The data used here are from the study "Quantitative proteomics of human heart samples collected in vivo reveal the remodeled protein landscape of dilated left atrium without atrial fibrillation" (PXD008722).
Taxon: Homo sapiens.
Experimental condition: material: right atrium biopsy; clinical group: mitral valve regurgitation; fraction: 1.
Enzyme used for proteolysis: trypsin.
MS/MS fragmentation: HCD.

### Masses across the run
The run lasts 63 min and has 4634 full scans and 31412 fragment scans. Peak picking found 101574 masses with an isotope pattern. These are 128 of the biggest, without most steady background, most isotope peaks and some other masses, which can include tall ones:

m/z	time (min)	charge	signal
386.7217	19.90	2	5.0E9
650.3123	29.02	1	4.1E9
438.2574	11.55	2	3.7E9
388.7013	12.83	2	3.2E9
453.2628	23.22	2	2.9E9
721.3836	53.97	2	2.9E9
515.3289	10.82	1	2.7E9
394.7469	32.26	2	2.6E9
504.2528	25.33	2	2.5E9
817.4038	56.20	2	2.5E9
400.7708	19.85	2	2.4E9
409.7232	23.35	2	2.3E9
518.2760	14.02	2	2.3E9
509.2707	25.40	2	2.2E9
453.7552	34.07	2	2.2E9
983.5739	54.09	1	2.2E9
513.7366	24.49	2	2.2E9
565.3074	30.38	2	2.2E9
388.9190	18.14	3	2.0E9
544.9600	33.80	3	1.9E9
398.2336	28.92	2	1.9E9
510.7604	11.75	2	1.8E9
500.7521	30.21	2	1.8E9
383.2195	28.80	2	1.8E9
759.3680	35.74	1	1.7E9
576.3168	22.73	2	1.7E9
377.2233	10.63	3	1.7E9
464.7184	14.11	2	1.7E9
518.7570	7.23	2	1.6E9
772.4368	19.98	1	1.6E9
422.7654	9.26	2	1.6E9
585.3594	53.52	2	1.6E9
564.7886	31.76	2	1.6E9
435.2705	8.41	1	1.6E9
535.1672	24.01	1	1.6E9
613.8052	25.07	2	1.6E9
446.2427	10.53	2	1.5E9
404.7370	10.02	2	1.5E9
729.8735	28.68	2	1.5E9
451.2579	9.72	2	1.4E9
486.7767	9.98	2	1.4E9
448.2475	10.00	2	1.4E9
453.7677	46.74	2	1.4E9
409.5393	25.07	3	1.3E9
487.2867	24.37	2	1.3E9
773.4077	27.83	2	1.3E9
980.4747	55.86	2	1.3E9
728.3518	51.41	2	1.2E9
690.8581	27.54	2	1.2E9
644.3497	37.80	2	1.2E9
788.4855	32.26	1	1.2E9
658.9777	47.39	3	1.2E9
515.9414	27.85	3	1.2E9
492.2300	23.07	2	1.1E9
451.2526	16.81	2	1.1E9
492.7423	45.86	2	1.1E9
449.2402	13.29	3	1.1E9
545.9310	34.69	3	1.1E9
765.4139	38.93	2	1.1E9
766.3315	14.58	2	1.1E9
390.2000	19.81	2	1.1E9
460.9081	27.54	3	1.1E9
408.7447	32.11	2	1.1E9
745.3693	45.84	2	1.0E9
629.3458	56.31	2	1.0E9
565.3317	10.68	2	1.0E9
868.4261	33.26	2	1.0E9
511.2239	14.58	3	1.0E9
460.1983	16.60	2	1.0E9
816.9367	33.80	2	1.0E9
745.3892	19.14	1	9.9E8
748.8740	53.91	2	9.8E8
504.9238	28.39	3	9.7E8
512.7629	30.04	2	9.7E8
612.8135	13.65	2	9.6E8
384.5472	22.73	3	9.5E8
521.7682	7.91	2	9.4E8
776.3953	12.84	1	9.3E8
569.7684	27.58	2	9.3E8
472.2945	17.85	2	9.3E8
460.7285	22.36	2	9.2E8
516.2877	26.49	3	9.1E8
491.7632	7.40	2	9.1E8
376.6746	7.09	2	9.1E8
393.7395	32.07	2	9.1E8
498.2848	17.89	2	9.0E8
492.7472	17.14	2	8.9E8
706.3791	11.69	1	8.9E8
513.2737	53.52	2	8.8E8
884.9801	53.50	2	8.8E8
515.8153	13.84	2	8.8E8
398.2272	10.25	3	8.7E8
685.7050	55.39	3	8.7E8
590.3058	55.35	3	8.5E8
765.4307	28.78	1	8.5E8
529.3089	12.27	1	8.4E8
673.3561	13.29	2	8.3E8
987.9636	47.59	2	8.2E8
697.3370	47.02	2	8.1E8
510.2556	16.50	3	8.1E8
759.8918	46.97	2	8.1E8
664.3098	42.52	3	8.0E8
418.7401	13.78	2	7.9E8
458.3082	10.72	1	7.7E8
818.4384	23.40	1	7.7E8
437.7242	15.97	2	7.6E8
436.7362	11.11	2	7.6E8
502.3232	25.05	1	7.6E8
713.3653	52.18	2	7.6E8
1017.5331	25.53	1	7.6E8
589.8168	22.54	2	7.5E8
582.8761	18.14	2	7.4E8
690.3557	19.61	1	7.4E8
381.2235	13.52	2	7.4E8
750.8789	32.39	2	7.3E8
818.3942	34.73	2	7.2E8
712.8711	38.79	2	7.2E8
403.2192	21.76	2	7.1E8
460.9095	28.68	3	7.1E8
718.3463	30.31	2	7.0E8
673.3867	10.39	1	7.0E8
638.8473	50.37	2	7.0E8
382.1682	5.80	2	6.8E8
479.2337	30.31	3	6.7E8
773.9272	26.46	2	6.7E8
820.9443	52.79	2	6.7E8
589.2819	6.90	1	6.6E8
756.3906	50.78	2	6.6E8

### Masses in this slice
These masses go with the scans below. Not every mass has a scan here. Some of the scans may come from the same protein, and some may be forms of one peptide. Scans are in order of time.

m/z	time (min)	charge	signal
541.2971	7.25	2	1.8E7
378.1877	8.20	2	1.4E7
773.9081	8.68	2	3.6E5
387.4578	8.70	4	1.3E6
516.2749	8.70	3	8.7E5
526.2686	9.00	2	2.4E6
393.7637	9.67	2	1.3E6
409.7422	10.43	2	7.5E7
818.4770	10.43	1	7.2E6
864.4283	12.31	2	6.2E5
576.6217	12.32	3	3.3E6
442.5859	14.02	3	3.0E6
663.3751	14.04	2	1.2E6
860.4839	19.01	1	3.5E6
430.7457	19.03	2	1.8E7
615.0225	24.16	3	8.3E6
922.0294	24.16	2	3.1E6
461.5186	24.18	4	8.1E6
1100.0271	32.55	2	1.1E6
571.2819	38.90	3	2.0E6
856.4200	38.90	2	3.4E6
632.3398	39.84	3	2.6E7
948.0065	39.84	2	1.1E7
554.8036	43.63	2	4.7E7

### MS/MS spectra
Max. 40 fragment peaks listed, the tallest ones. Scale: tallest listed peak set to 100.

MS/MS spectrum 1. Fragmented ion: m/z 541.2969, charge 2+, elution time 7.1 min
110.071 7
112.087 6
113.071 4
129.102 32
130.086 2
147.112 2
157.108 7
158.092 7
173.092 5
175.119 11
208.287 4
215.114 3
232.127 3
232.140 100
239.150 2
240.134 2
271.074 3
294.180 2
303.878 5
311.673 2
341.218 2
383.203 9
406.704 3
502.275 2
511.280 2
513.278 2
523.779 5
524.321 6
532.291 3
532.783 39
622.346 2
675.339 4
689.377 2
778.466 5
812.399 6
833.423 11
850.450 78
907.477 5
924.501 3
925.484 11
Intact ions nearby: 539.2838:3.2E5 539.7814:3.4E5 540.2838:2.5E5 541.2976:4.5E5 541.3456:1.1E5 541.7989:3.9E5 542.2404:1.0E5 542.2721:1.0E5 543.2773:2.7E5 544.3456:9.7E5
Proposed peptide: RLHQSLDGR
Confidence: almost certain
Marked peaks:
110.071 7 immonium H
112.087 6 immonium R-NH3
113.071 4 n/a
129.102 32 n/a
130.086 2 n/a
147.112 2 n/a
157.108 7 y1-H2O
158.092 7 y1-NH3
173.092 5 n/a
175.119 11 y1
208.287 4 n/a
215.114 3 y2-NH3
232.127 3 n/a
232.140 100 y2
239.150 2 n/a
240.134 2 n/a
271.074 3 n/a
294.180 2 n/a
303.878 5 n/a
311.673 2 b5(2+)
341.218 2 n/a
383.203 9 n/a
406.704 3 y7(2+)
502.275 2 n/a
511.280 2 n/a
513.278 2 n/a
523.779 5 n/a
524.321 6 n/a
532.291 3 precursor-H2O(2+)
532.783 39 precursor-NH3(2+)
622.346 2 b5
675.339 4 y6
689.377 2 n/a
778.466 5 n/a
812.399 6 y7
833.423 11 b7-NH3
850.450 78 b7
907.477 5 b8
924.501 3 n/a
925.484 11 y8

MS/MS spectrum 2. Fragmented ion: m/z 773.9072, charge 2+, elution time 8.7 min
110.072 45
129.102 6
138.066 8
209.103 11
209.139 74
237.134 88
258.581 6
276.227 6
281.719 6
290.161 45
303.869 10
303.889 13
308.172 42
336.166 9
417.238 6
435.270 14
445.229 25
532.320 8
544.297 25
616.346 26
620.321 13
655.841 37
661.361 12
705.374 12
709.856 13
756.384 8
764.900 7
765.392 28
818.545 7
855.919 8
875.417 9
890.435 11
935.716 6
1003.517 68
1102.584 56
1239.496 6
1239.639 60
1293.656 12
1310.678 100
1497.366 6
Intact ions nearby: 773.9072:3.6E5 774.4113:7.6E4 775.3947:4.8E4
Proposed peptide: HVAHVLNDETQRK
Confidence: almost certain
Marked peaks:
110.072 45 immonium H
129.102 6 y1-H2O
138.066 8 n/a
209.103 11 internal-AH
209.139 74 a2
237.134 88 b2
258.581 6 n/a
276.227 6 n/a
281.719 6 n/a
290.161 45 b3-H2O
303.869 10 n/a
303.889 13 n/a
308.172 42 b3
336.166 9 n/a
417.238 6 a4
435.270 14 n/a
445.229 25 b4
532.320 8 y4
544.297 25 b5
616.346 26 n/a
620.321 13 y10(2+)
655.841 37 y11(2+)
661.361 12 y5
705.374 12 y12(2+)
709.856 13 n/a
756.384 8 n/a
764.900 7 precursor-H2O(2+)
765.392 28 precursor-NH3(2+)
818.545 7 n/a
855.919 8 n/a
875.417 9 n/a
890.435 11 y7
935.716 6 n/a
1003.517 68 y8
1102.584 56 y9
1239.496 6 n/a
1239.639 60 y10
1293.656 12 y11-NH3
1310.678 100 y11
1497.366 6 n/a

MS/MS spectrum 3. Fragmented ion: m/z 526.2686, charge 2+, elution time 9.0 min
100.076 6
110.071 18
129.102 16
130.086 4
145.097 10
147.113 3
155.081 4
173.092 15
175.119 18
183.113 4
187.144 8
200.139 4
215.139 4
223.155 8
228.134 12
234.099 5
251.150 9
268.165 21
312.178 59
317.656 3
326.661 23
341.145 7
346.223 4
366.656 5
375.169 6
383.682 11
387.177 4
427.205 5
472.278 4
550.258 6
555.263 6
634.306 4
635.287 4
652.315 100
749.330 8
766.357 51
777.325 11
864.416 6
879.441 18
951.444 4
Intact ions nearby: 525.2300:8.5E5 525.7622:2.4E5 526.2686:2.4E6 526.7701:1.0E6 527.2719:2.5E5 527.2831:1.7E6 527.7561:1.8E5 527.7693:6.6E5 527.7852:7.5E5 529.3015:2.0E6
Proposed peptide: ATINPQDHR
Confidence: almost certain
Marked peaks:
100.076 6 n/a
110.071 18 immonium H
129.102 16 n/a
130.086 4 n/a
145.097 10 a2
147.113 3 n/a
155.081 4 b2-H2O
173.092 15 b2
175.119 18 y1
183.113 4 n/a
187.144 8 internal-TI-CO
200.139 4 internal-IN-CO
215.139 4 internal-TI
223.155 8 n/a
228.134 12 internal-IN
234.099 5 n/a
251.150 9 n/a
268.165 21 b3-H2O
312.178 59 y2
317.656 3 y5-H2O(2+)
326.661 23 y5(2+)
341.145 7 internal-PQD
346.223 4 n/a
366.656 5 n/a
375.169 6 y6-NH3(2+)
383.682 11 y6(2+)
387.177 4 n/a
427.205 5 y3
472.278 4 n/a
550.258 6 n/a
555.263 6 y4
634.306 4 y5-H2O
635.287 4 y5-NH3
652.315 100 y5
749.330 8 y6-NH3
766.357 51 y6
777.325 11 n/a
864.416 6 n/a
879.441 18 y7
951.444 4 n/a

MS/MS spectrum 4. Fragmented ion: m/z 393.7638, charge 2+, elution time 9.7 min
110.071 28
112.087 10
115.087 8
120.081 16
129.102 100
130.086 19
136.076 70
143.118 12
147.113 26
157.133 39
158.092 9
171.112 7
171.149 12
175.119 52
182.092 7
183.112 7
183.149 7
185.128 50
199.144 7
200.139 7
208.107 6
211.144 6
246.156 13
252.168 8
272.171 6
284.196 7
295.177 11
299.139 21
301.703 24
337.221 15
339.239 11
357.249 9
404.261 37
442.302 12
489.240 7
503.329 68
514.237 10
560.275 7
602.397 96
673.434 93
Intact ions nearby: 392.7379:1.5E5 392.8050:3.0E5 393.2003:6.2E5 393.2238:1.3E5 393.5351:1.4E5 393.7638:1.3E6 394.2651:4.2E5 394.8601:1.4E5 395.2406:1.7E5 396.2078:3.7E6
Proposed peptide: IAVVTKR
Confidence: almost certain
Marked peaks:
110.071 28 n/a
112.087 10 immonium R-NH3
115.087 8 n/a
120.081 16 n/a
129.102 100 n/a
130.086 19 n/a
136.076 70 n/a
143.118 12 internal-AV-CO
147.113 26 n/a
157.133 39 a2
158.092 9 y1-NH3
171.112 7 internal-AV
171.149 12 internal-VV-CO
175.119 52 y1
182.092 7 n/a
183.112 7 n/a
183.149 7 n/a
185.128 50 b2
199.144 7 internal-VV
200.139 7 n/a
208.107 6 n/a
211.144 6 n/a
246.156 13 n/a
252.168 8 y4(2+)
272.171 6 n/a
284.196 7 b3
295.177 11 n/a
299.139 21 n/a
301.703 24 y5(2+)
337.221 15 y6(2+)
339.239 11 n/a
357.249 9 n/a
404.261 37 y3
442.302 12 n/a
489.240 7 n/a
503.329 68 y4
514.237 10 n/a
560.275 7 n/a
602.397 96 y5
673.434 93 y6

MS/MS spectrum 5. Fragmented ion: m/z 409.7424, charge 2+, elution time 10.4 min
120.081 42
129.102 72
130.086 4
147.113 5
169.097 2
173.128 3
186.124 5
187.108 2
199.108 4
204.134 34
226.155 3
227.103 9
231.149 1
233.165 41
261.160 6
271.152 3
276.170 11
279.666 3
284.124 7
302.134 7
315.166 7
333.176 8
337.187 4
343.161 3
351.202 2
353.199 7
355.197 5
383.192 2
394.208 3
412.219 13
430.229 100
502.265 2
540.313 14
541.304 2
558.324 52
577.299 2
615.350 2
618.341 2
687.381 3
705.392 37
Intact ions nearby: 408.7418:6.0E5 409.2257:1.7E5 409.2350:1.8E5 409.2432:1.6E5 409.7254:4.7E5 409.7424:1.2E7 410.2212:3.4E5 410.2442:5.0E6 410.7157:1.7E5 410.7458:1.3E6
Proposed peptide: LFKPEGK
Confidence: almost certain
Marked peaks:
120.081 42 immonium F
129.102 72 y1-H2O
130.086 4 y1-NH3
147.113 5 y1
169.097 2 n/a
173.128 3 n/a
186.124 5 y2-H2O
187.108 2 y2-NH3
199.108 4 internal-PE-CO
204.134 34 y2
226.155 3 internal-KP
227.103 9 internal-PE
231.149 1 n/a
233.165 41 a2
261.160 6 b2
271.152 3 y5-NH3(2+)
276.170 11 internal-FK
279.666 3 y5(2+)
284.124 7 internal-PEG
302.134 7 n/a
315.166 7 y3-H2O
333.176 8 y3
337.187 4 internal-KPE-H2O
343.161 3 n/a
351.202 2 n/a
353.199 7 y6(2+)
355.197 5 internal-KPE
383.192 2 n/a
394.208 3 n/a
412.219 13 y4-H2O
430.229 100 y4
502.265 2 internal-FKPE
540.313 14 y5-H2O
541.304 2 n/a
558.324 52 y5
577.299 2 n/a
615.350 2 b5
618.341 2 n/a
687.381 3 y6-H2O
705.392 37 y6

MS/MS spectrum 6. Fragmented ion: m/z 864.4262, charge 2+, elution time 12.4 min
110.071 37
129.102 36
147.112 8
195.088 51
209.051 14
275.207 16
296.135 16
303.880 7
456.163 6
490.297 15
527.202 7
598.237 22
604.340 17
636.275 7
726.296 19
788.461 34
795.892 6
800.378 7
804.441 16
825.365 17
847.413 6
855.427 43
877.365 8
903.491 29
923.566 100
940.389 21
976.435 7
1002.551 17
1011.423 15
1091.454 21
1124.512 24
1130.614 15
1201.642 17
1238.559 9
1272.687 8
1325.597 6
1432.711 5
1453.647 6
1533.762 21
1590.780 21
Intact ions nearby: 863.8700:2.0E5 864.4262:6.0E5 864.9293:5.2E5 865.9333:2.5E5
Proposed peptide: HGTC(cam)AAQVDALNSQKK
Confidence: almost certain
Marked peaks:
110.071 37 immonium H
129.102 36 y1-H2O
147.112 8 y1
195.088 51 b2
209.051 14 n/a
275.207 16 y2
296.135 16 b3
303.880 7 n/a
456.163 6 b4
490.297 15 y4
527.202 7 b5
598.237 22 b6
604.340 17 y5
636.275 7 n/a
726.296 19 b7
788.461 34 y7
795.892 6 y15(2+)
800.378 7 n/a
804.441 16 n/a
825.365 17 b8
847.413 6 n/a
855.427 43 precursor-H2O(2+)
877.365 8 n/a
903.491 29 y8
923.566 100 n/a
940.389 21 b9
976.435 7 n/a
1002.551 17 y9
1011.423 15 b10
1091.454 21 n/a
1124.512 24 b11
1130.614 15 y10
1201.642 17 y11
1238.559 9 b12
1272.687 8 y12
1325.597 6 b13
1432.711 5 y13
1453.647 6 b14
1533.762 21 y14
1590.780 21 y15

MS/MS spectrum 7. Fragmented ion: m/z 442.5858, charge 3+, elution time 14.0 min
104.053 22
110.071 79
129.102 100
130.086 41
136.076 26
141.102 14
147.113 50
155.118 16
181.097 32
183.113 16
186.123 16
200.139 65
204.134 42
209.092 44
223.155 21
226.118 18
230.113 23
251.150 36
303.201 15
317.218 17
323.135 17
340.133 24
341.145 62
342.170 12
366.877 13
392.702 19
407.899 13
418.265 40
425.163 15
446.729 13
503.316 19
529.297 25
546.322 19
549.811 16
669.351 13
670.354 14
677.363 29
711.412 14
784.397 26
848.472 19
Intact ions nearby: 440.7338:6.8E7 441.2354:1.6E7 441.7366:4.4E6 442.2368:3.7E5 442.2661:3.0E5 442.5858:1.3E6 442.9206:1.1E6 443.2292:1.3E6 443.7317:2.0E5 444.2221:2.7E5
Proposed peptide: NIHLHAHSLVGK
Confidence: almost certain
Marked peaks:
104.053 22 n/a
110.071 79 immonium H
129.102 100 y1-H2O
130.086 41 y1-NH3
136.076 26 n/a
141.102 14 n/a
147.113 50 y1
155.118 16 n/a
181.097 32 n/a
183.113 16 n/a
186.123 16 y2-H2O
200.139 65 a2
204.134 42 y2
209.092 44 n/a
223.155 21 n/a
226.118 18 n/a
230.113 23 n/a
251.150 36 n/a
303.201 15 y3
317.218 17 n/a
323.135 17 n/a
340.133 24 n/a
341.145 62 n/a
342.170 12 n/a
366.877 13 y10(3+)
392.702 19 n/a
407.899 13 n/a
418.265 40 n/a
425.163 15 n/a
446.729 13 b8-H2O(2+)
503.316 19 y5
529.297 25 n/a
546.322 19 n/a
549.811 16 y10(2+)
669.351 13 b6-NH3
670.354 14 n/a
677.363 29 n/a
711.412 14 y7
784.397 26 n/a
848.472 19 y8

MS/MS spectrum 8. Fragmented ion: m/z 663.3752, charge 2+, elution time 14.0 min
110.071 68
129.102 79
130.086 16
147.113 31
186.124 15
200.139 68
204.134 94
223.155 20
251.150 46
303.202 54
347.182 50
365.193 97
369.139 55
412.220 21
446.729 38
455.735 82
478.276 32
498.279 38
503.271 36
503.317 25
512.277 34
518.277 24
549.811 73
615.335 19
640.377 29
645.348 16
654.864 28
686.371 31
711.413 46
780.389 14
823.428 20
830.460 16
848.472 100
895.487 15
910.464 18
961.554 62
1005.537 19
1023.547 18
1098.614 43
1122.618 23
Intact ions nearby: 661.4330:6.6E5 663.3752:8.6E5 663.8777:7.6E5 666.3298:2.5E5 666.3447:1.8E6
Same neutral mass as scan 7, at another charge and at about the same time. Shared peaks include scan 7's y1, y2, y3, y5, y7, y8 and y10(2+).
Proposed peptide: NIHLHAHSLVGK
Confidence: almost certain
Marked peaks:
110.071 68 immonium H
129.102 79 y1-H2O
130.086 16 y1-NH3
147.113 31 y1
186.124 15 y2-H2O
200.139 68 a2
204.134 94 y2
223.155 20 internal-IH-CO
251.150 46 internal-IH
303.202 54 y3
347.182 50 b3-H2O
365.193 97 b3
369.139 55 n/a
412.220 21 b7(2+)
446.729 38 b8-H2O(2+)
455.735 82 b8(2+)
478.276 32 b4
498.279 38 n/a
503.271 36 b9-H2O(2+)
503.317 25 y5
512.277 34 b9(2+)
518.277 24 n/a
549.811 73 y10(2+)
615.335 19 b5
640.377 29 y6
645.348 16 n/a
654.864 28 precursor-NH3(2+)
686.371 31 b6
711.413 46 y7
780.389 14 n/a
823.428 20 b7
830.460 16 y8-H2O
848.472 100 y8
895.487 15 n/a
910.464 18 b8
961.554 62 y9
1005.537 19 b9-H2O
1023.547 18 b9
1098.614 43 y10
1122.618 23 b10

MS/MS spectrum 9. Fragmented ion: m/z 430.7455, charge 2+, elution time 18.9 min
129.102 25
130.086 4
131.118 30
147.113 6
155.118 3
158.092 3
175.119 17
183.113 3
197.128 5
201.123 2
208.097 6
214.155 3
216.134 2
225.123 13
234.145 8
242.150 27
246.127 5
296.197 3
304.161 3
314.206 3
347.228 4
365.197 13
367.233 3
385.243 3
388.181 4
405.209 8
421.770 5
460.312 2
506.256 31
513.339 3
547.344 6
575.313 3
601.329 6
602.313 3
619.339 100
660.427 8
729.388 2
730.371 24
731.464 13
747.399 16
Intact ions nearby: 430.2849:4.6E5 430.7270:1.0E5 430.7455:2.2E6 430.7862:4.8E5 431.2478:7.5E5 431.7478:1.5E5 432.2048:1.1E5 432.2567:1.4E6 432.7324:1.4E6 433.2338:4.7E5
Proposed peptide: LQLTTER
Confidence: almost certain
Marked peaks:
129.102 25 n/a
130.086 4 n/a
131.118 30 n/a
147.113 6 n/a
155.118 3 n/a
158.092 3 y1-NH3
175.119 17 y1
183.113 3 n/a
197.128 5 n/a
201.123 2 n/a
208.097 6 n/a
214.155 3 a2
216.134 2 n/a
225.123 13 b2-NH3
234.145 8 n/a
242.150 27 b2
246.127 5 n/a
296.197 3 n/a
304.161 3 y2
314.206 3 n/a
347.228 4 n/a
365.197 13 y6-H2O(2+)
367.233 3 n/a
385.243 3 n/a
388.181 4 y3-NH3
405.209 8 y3
421.770 5 n/a
460.312 2 n/a
506.256 31 y4
513.339 3 n/a
547.344 6 n/a
575.313 3 n/a
601.329 6 y5-H2O
602.313 3 y5-NH3
619.339 100 y5
660.427 8 n/a
729.388 2 y6-H2O
730.371 24 y6-NH3
731.464 13 n/a
747.399 16 y6

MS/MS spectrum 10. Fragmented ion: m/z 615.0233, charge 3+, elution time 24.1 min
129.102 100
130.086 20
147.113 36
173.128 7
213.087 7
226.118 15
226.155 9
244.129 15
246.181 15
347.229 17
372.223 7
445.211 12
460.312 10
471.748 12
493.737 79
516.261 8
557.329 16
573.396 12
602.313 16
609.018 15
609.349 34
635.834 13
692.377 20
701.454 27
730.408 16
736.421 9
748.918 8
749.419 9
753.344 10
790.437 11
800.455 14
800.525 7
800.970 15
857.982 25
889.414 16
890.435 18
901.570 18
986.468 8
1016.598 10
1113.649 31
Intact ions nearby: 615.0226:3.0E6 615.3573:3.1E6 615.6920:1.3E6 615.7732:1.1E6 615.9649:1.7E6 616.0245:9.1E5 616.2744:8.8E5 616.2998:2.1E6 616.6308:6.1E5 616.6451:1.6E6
Proposed peptide: KDKTEKPDTVQLLTVK
Confidence: almost certain
Marked peaks:
129.102 100 y1-H2O
130.086 20 y1-NH3
147.113 36 y1
173.128 7 n/a
213.087 7 internal-PD
226.118 15 b2-H2O
226.155 9 internal-KP
244.129 15 b2
246.181 15 y2
347.229 17 y3
372.223 7 b3
445.211 12 n/a
460.312 10 y4
471.748 12 b8(2+)
493.737 79 n/a
516.261 8 n/a
557.329 16 y10(2+)
573.396 12 y5
602.313 16 b5
609.018 15 precursor-H2O(3+)
609.349 34 precursor-NH3(3+)
635.834 13 b11(2+)
692.377 20 b12(2+)
701.454 27 y6
730.408 16 b6
736.421 9 y13(2+)
748.918 8 b13(2+)
749.419 9 b13(2+) iso1
753.344 10 n/a
790.437 11 b14-H2O(2+)
800.455 14 n/a
800.525 7 y7
800.970 15 n/a
857.982 25 y15(2+)
889.414 16 n/a
890.435 18 n/a
901.570 18 y8
986.468 8 n/a
1016.598 10 y9
1113.649 31 y10

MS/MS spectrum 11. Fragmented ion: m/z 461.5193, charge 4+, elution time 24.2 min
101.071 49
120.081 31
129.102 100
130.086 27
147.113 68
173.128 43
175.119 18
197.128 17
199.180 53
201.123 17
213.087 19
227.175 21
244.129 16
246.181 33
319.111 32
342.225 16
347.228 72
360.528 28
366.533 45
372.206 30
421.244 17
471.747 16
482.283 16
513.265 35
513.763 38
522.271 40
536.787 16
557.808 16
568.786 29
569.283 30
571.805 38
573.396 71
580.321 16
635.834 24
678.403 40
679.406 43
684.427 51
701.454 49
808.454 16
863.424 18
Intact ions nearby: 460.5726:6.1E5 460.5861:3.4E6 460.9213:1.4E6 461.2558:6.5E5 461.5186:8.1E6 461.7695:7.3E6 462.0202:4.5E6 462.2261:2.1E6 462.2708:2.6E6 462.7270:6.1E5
The same neutral mass as scan 10, in a different charge state and at about the same time. Shared peaks include that scan's b2, b8(2+), b11(2+), y1, y2, y3, y5 and y6.
Proposed peptide: KDKTEKPDTVQLLTVK
Confidence: almost certain
Marked peaks:
101.071 49 immonium Q
120.081 31 n/a
129.102 100 y1-H2O
130.086 27 y1-NH3
147.113 68 y1
173.128 43 internal-TV-CO
175.119 18 n/a
197.128 17 n/a
199.180 53 internal-LL-CO
201.123 17 internal-TV
213.087 19 internal-PD
227.175 21 internal-LL
244.129 16 b2
246.181 33 y2
319.111 32 n/a
342.225 16 y6-H2O(2+)
347.228 72 y3
360.528 28 n/a
366.533 45 n/a
372.206 30 n/a
421.244 17 n/a
471.747 16 b8(2+)
482.283 16 n/a
513.265 35 b9-H2O(2+)
513.763 38 b9-NH3(2+)
522.271 40 b9(2+)
536.787 16 n/a
557.808 16 n/a
568.786 29 n/a
569.283 30 n/a
571.805 38 b10(2+)
573.396 71 y5
580.321 16 n/a
635.834 24 b11(2+)
678.403 40 n/a
679.406 43 n/a
684.427 51 y6-NH3
701.454 49 y6
808.454 16 n/a
863.424 18 n/a

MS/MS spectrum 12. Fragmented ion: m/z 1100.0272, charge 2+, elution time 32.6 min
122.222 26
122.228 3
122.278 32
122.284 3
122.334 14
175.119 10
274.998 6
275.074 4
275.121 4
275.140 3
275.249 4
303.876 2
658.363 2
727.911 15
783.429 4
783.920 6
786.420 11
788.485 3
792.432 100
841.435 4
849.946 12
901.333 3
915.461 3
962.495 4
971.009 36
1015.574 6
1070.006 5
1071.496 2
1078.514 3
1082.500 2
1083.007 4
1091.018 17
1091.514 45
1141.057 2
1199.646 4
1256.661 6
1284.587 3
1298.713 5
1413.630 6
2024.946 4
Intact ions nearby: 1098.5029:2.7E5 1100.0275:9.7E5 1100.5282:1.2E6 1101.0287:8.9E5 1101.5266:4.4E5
Proposed peptide: C(pyrocam)DLEDERVVGKEQGQNLAR
Confidence: more likely than not
Marked peaks:
122.222 26 n/a
122.228 3 n/a
122.278 32 n/a
122.284 3 n/a
122.334 14 n/a
175.119 10 y1
274.998 6 n/a
275.074 4 n/a
275.121 4 n/a
275.140 3 n/a
275.249 4 n/a
303.876 2 n/a
658.363 2 y6
727.911 15 y13(2+)
783.429 4 y14-H2O(2+)
783.920 6 y14-NH3(2+)
786.420 11 y7
788.485 3 n/a
792.432 100 y14(2+)
841.435 4 y15-NH3(2+)
849.946 12 y15(2+)
901.333 3 b7
915.461 3 y8
962.495 4 y17-NH3(2+)
971.009 36 y17(2+)
1015.574 6 n/a
1070.006 5 n/a
1071.496 2 n/a
1078.514 3 n/a
1082.500 2 n/a
1083.007 4 n/a
1091.018 17 precursor-H2O(2+)
1091.514 45 precursor-NH3(2+)
1141.057 2 n/a
1199.646 4 y11
1256.661 6 n/a
1284.587 3 b11
1298.713 5 y12
1413.630 6 b12
2024.946 4 b18

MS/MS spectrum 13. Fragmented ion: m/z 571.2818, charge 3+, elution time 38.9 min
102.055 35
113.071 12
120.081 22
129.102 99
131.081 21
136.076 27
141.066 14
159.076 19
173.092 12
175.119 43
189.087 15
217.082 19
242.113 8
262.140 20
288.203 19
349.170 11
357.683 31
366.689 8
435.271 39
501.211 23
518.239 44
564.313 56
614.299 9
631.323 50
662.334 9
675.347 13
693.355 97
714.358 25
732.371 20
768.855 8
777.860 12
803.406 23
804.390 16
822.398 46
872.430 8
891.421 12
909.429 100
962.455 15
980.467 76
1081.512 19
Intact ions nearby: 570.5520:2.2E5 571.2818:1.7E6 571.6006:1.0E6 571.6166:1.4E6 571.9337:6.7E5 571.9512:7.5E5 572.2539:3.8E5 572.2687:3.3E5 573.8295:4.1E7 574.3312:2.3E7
Proposed peptide: KMGSNLTASEEEFLR
Confidence: almost certain
Marked peaks:
102.055 35 immonium E
113.071 12 n/a
120.081 22 immonium F
129.102 99 n/a
131.081 21 internal-AS-CO
136.076 27 n/a
141.066 14 internal-AS-H2O
159.076 19 internal-AS
173.092 12 internal-TA
175.119 43 y1
189.087 15 internal-SE-CO
217.082 19 internal-SE
242.113 8 n/a
262.140 20 n/a
288.203 19 y2
349.170 11 n/a
357.683 31 b7-H2O(2+)
366.689 8 b7(2+)
435.271 39 y3
501.211 23 b5-NH3
518.239 44 b5
564.313 56 y4
614.299 9 b6-NH3
631.323 50 b6
662.334 9 n/a
675.347 13 y5-H2O
693.355 97 y5
714.358 25 b7-H2O
732.371 20 b7
768.855 8 n/a
777.860 12 n/a
803.406 23 b8
804.390 16 y6-H2O
822.398 46 y6
872.430 8 b9-H2O
891.421 12 y7-H2O
909.429 100 y7
962.455 15 y8-H2O
980.467 76 y8
1081.512 19 y9

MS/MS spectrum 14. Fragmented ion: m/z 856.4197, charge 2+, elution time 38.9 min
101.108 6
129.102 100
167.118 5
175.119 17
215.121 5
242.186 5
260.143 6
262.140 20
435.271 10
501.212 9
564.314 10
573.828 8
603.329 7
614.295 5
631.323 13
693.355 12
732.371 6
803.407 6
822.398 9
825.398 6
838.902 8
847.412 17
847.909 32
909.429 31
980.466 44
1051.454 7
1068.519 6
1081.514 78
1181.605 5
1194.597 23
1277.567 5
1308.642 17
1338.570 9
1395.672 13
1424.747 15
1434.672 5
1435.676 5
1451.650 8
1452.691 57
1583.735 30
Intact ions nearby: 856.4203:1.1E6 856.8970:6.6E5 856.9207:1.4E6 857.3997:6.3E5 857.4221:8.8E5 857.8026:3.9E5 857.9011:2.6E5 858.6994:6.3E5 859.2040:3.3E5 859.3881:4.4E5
The same neutral mass as scan 13, in a different charge state and at about the same time. Recurring here: that scan's y1, y3, y4, y5, y6, y7, y8 and y9.
Proposed peptide: KMGSNLTASEEEFLR
Confidence: almost certain
Marked peaks:
101.108 6 a1
129.102 100 n/a
167.118 5 n/a
175.119 17 y1
215.121 5 n/a
242.186 5 n/a
260.143 6 b2
262.140 20 n/a
435.271 10 y3
501.212 9 b5-NH3
564.314 10 y4
573.828 8 n/a
603.329 7 a6
614.295 5 b6-NH3
631.323 13 b6
693.355 12 y5
732.371 6 b7
803.407 6 b8
822.398 9 y6
825.398 6 n/a
838.902 8 n/a
847.412 17 precursor-H2O(2+)
847.909 32 precursor-NH3(2+)
909.429 31 y7
980.466 44 y8
1051.454 7 n/a
1068.519 6 n/a
1081.514 78 y9
1181.605 5 n/a
1194.597 23 y10
1277.567 5 b12
1308.642 17 y11
1338.570 9 n/a
1395.672 13 y12
1424.747 15 n/a
1434.672 5 y13-H2O
1435.676 5 y13-NH3
1451.650 8 n/a
1452.691 57 y13
1583.735 30 y14

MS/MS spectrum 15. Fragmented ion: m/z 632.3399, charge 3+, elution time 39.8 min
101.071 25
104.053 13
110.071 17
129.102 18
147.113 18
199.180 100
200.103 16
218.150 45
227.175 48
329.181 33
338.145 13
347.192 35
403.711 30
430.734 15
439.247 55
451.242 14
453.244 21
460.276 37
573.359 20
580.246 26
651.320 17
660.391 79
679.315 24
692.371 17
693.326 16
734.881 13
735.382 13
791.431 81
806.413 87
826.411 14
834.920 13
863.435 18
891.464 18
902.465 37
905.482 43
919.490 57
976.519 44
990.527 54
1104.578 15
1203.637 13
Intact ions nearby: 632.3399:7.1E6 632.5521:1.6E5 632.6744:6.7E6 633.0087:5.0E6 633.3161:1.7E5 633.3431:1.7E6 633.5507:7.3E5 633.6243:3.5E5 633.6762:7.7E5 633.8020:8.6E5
Proposed peptide: ILEAHQNVAQMSLIEAK
Confidence: almost certain
Marked peaks:
101.071 25 immonium Q
104.053 13 immonium M
110.071 17 immonium H
129.102 18 y1-H2O
147.113 18 y1
199.180 100 a2
200.103 16 internal-AQ
218.150 45 y2
227.175 48 b2
329.181 33 y3-H2O
338.145 13 internal-EAH
347.192 35 y3
403.711 30 b7(2+)
430.734 15 n/a
439.247 55 n/a
451.242 14 y8-H2O(2+)
453.244 21 b8(2+)
460.276 37 y4
573.359 20 y5
580.246 26 n/a
651.320 17 n/a
660.391 79 y6
679.315 24 n/a
692.371 17 b6
693.326 16 n/a
734.881 13 y13(2+)
735.382 13 y13(2+) iso1
791.431 81 y7
806.413 87 b7
826.411 14 y15-NH3(2+)
834.920 13 y15(2+)
863.435 18 n/a
891.464 18 y16(2+)
902.465 37 y8-NH3
905.482 43 b8
919.490 57 y8
976.519 44 b9
990.527 54 y9
1104.578 15 b10
1203.637 13 y11

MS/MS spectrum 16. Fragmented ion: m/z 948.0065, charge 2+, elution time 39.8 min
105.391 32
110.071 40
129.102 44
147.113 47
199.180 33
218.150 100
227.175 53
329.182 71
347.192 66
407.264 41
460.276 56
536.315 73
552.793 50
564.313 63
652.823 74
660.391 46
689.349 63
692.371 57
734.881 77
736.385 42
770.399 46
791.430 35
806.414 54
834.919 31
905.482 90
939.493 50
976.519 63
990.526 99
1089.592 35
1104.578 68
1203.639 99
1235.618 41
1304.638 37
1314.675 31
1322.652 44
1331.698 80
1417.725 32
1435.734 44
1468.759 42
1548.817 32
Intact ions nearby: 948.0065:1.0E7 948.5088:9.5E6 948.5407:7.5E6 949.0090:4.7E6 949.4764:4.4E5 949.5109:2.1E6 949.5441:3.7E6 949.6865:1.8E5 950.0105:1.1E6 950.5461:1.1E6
The same neutral mass as scan 15, at another charge and at about the same time. Shared peaks include scan 15's y3, y4, y6, y7, y9, y11, y13(2+) and y15(2+).
Proposed peptide: ILEAHQNVAQMSLIEAK
Confidence: almost certain
Marked peaks:
105.391 32 n/a
110.071 40 immonium H
129.102 44 y1-H2O
147.113 47 y1
199.180 33 a2
218.150 100 y2
227.175 53 b2
329.182 71 y3-H2O
347.192 66 y3
407.264 41 n/a
460.276 56 y4
536.315 73 a5
552.793 50 b10(2+)
564.313 63 b5
652.823 74 b12-H2O(2+)
660.391 46 y6
689.349 63 n/a
692.371 57 b6
734.881 77 y13(2+)
736.385 42 n/a
770.399 46 y14(2+)
791.430 35 y7
806.414 54 b7
834.919 31 y15(2+)
905.482 90 b8
939.493 50 precursor-NH3(2+)
976.519 63 b9
990.526 99 y9
1089.592 35 y10
1104.578 68 b10
1203.639 99 y11
1235.618 41 b11
1304.638 37 b12-H2O
1314.675 31 y12-NH3
1322.652 44 b12
1331.698 80 y12
1417.725 32 b13-H2O
1435.734 44 b13
1468.759 42 y13
1548.817 32 b14

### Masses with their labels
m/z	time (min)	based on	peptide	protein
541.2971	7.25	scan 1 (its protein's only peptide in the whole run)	RLHQSLDGR	EMILIN3 (rests on one peptide)
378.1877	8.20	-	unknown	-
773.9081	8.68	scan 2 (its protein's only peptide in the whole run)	HVAHVLNDETQRK	PRPF18 (rests on one peptide)
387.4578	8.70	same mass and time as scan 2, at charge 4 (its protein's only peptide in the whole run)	HVAHVLNDETQRK	PRPF18 (rests on one peptide)
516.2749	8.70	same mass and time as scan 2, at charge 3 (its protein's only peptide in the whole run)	HVAHVLNDETQRK	PRPF18 (rests on one peptide)
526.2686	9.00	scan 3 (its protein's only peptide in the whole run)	ATINPQDHR	AMPD3 (rests on one peptide)
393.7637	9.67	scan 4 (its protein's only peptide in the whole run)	IAVVTKR	BCR (rests on one peptide)
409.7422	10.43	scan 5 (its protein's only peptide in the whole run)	LFKPEGK	MYOZ2 (rests on one peptide)
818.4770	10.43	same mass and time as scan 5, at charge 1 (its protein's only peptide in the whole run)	LFKPEGK	MYOZ2 (rests on one peptide)
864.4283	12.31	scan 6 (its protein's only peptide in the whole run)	HGTC(cam)AAQVDALNSQKK	RNASET2 (rests on one peptide)
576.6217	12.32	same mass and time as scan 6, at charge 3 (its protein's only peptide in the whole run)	HGTC(cam)AAQVDALNSQKK	RNASET2 (rests on one peptide)
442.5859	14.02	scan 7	NIHLHAHSLVGK	NFKB1
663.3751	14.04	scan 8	NIHLHAHSLVGK	NFKB1
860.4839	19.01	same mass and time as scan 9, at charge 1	LQLTTER	CUL5
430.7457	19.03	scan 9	LQLTTER	CUL5
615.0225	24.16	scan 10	KDKTEKPDTVQLLTVK	AKAP12
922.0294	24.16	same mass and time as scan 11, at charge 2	KDKTEKPDTVQLLTVK	AKAP12
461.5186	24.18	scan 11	KDKTEKPDTVQLLTVK	AKAP12
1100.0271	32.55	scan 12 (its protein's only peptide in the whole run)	C(pyrocam)DLEDERVVGKEQGQNLAR (uncertain)	RAP1A (or a close relative), if the peptide is right (rests on one peptide)
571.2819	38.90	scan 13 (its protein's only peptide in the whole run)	KMGSNLTASEEEFLR	CTNNBIP1 (rests on one peptide)
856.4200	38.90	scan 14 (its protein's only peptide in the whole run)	KMGSNLTASEEEFLR	CTNNBIP1 (rests on one peptide)
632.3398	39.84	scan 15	ILEAHQNVAQMSLIEAK	FERMT2
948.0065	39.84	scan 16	ILEAHQNVAQMSLIEAK	FERMT2
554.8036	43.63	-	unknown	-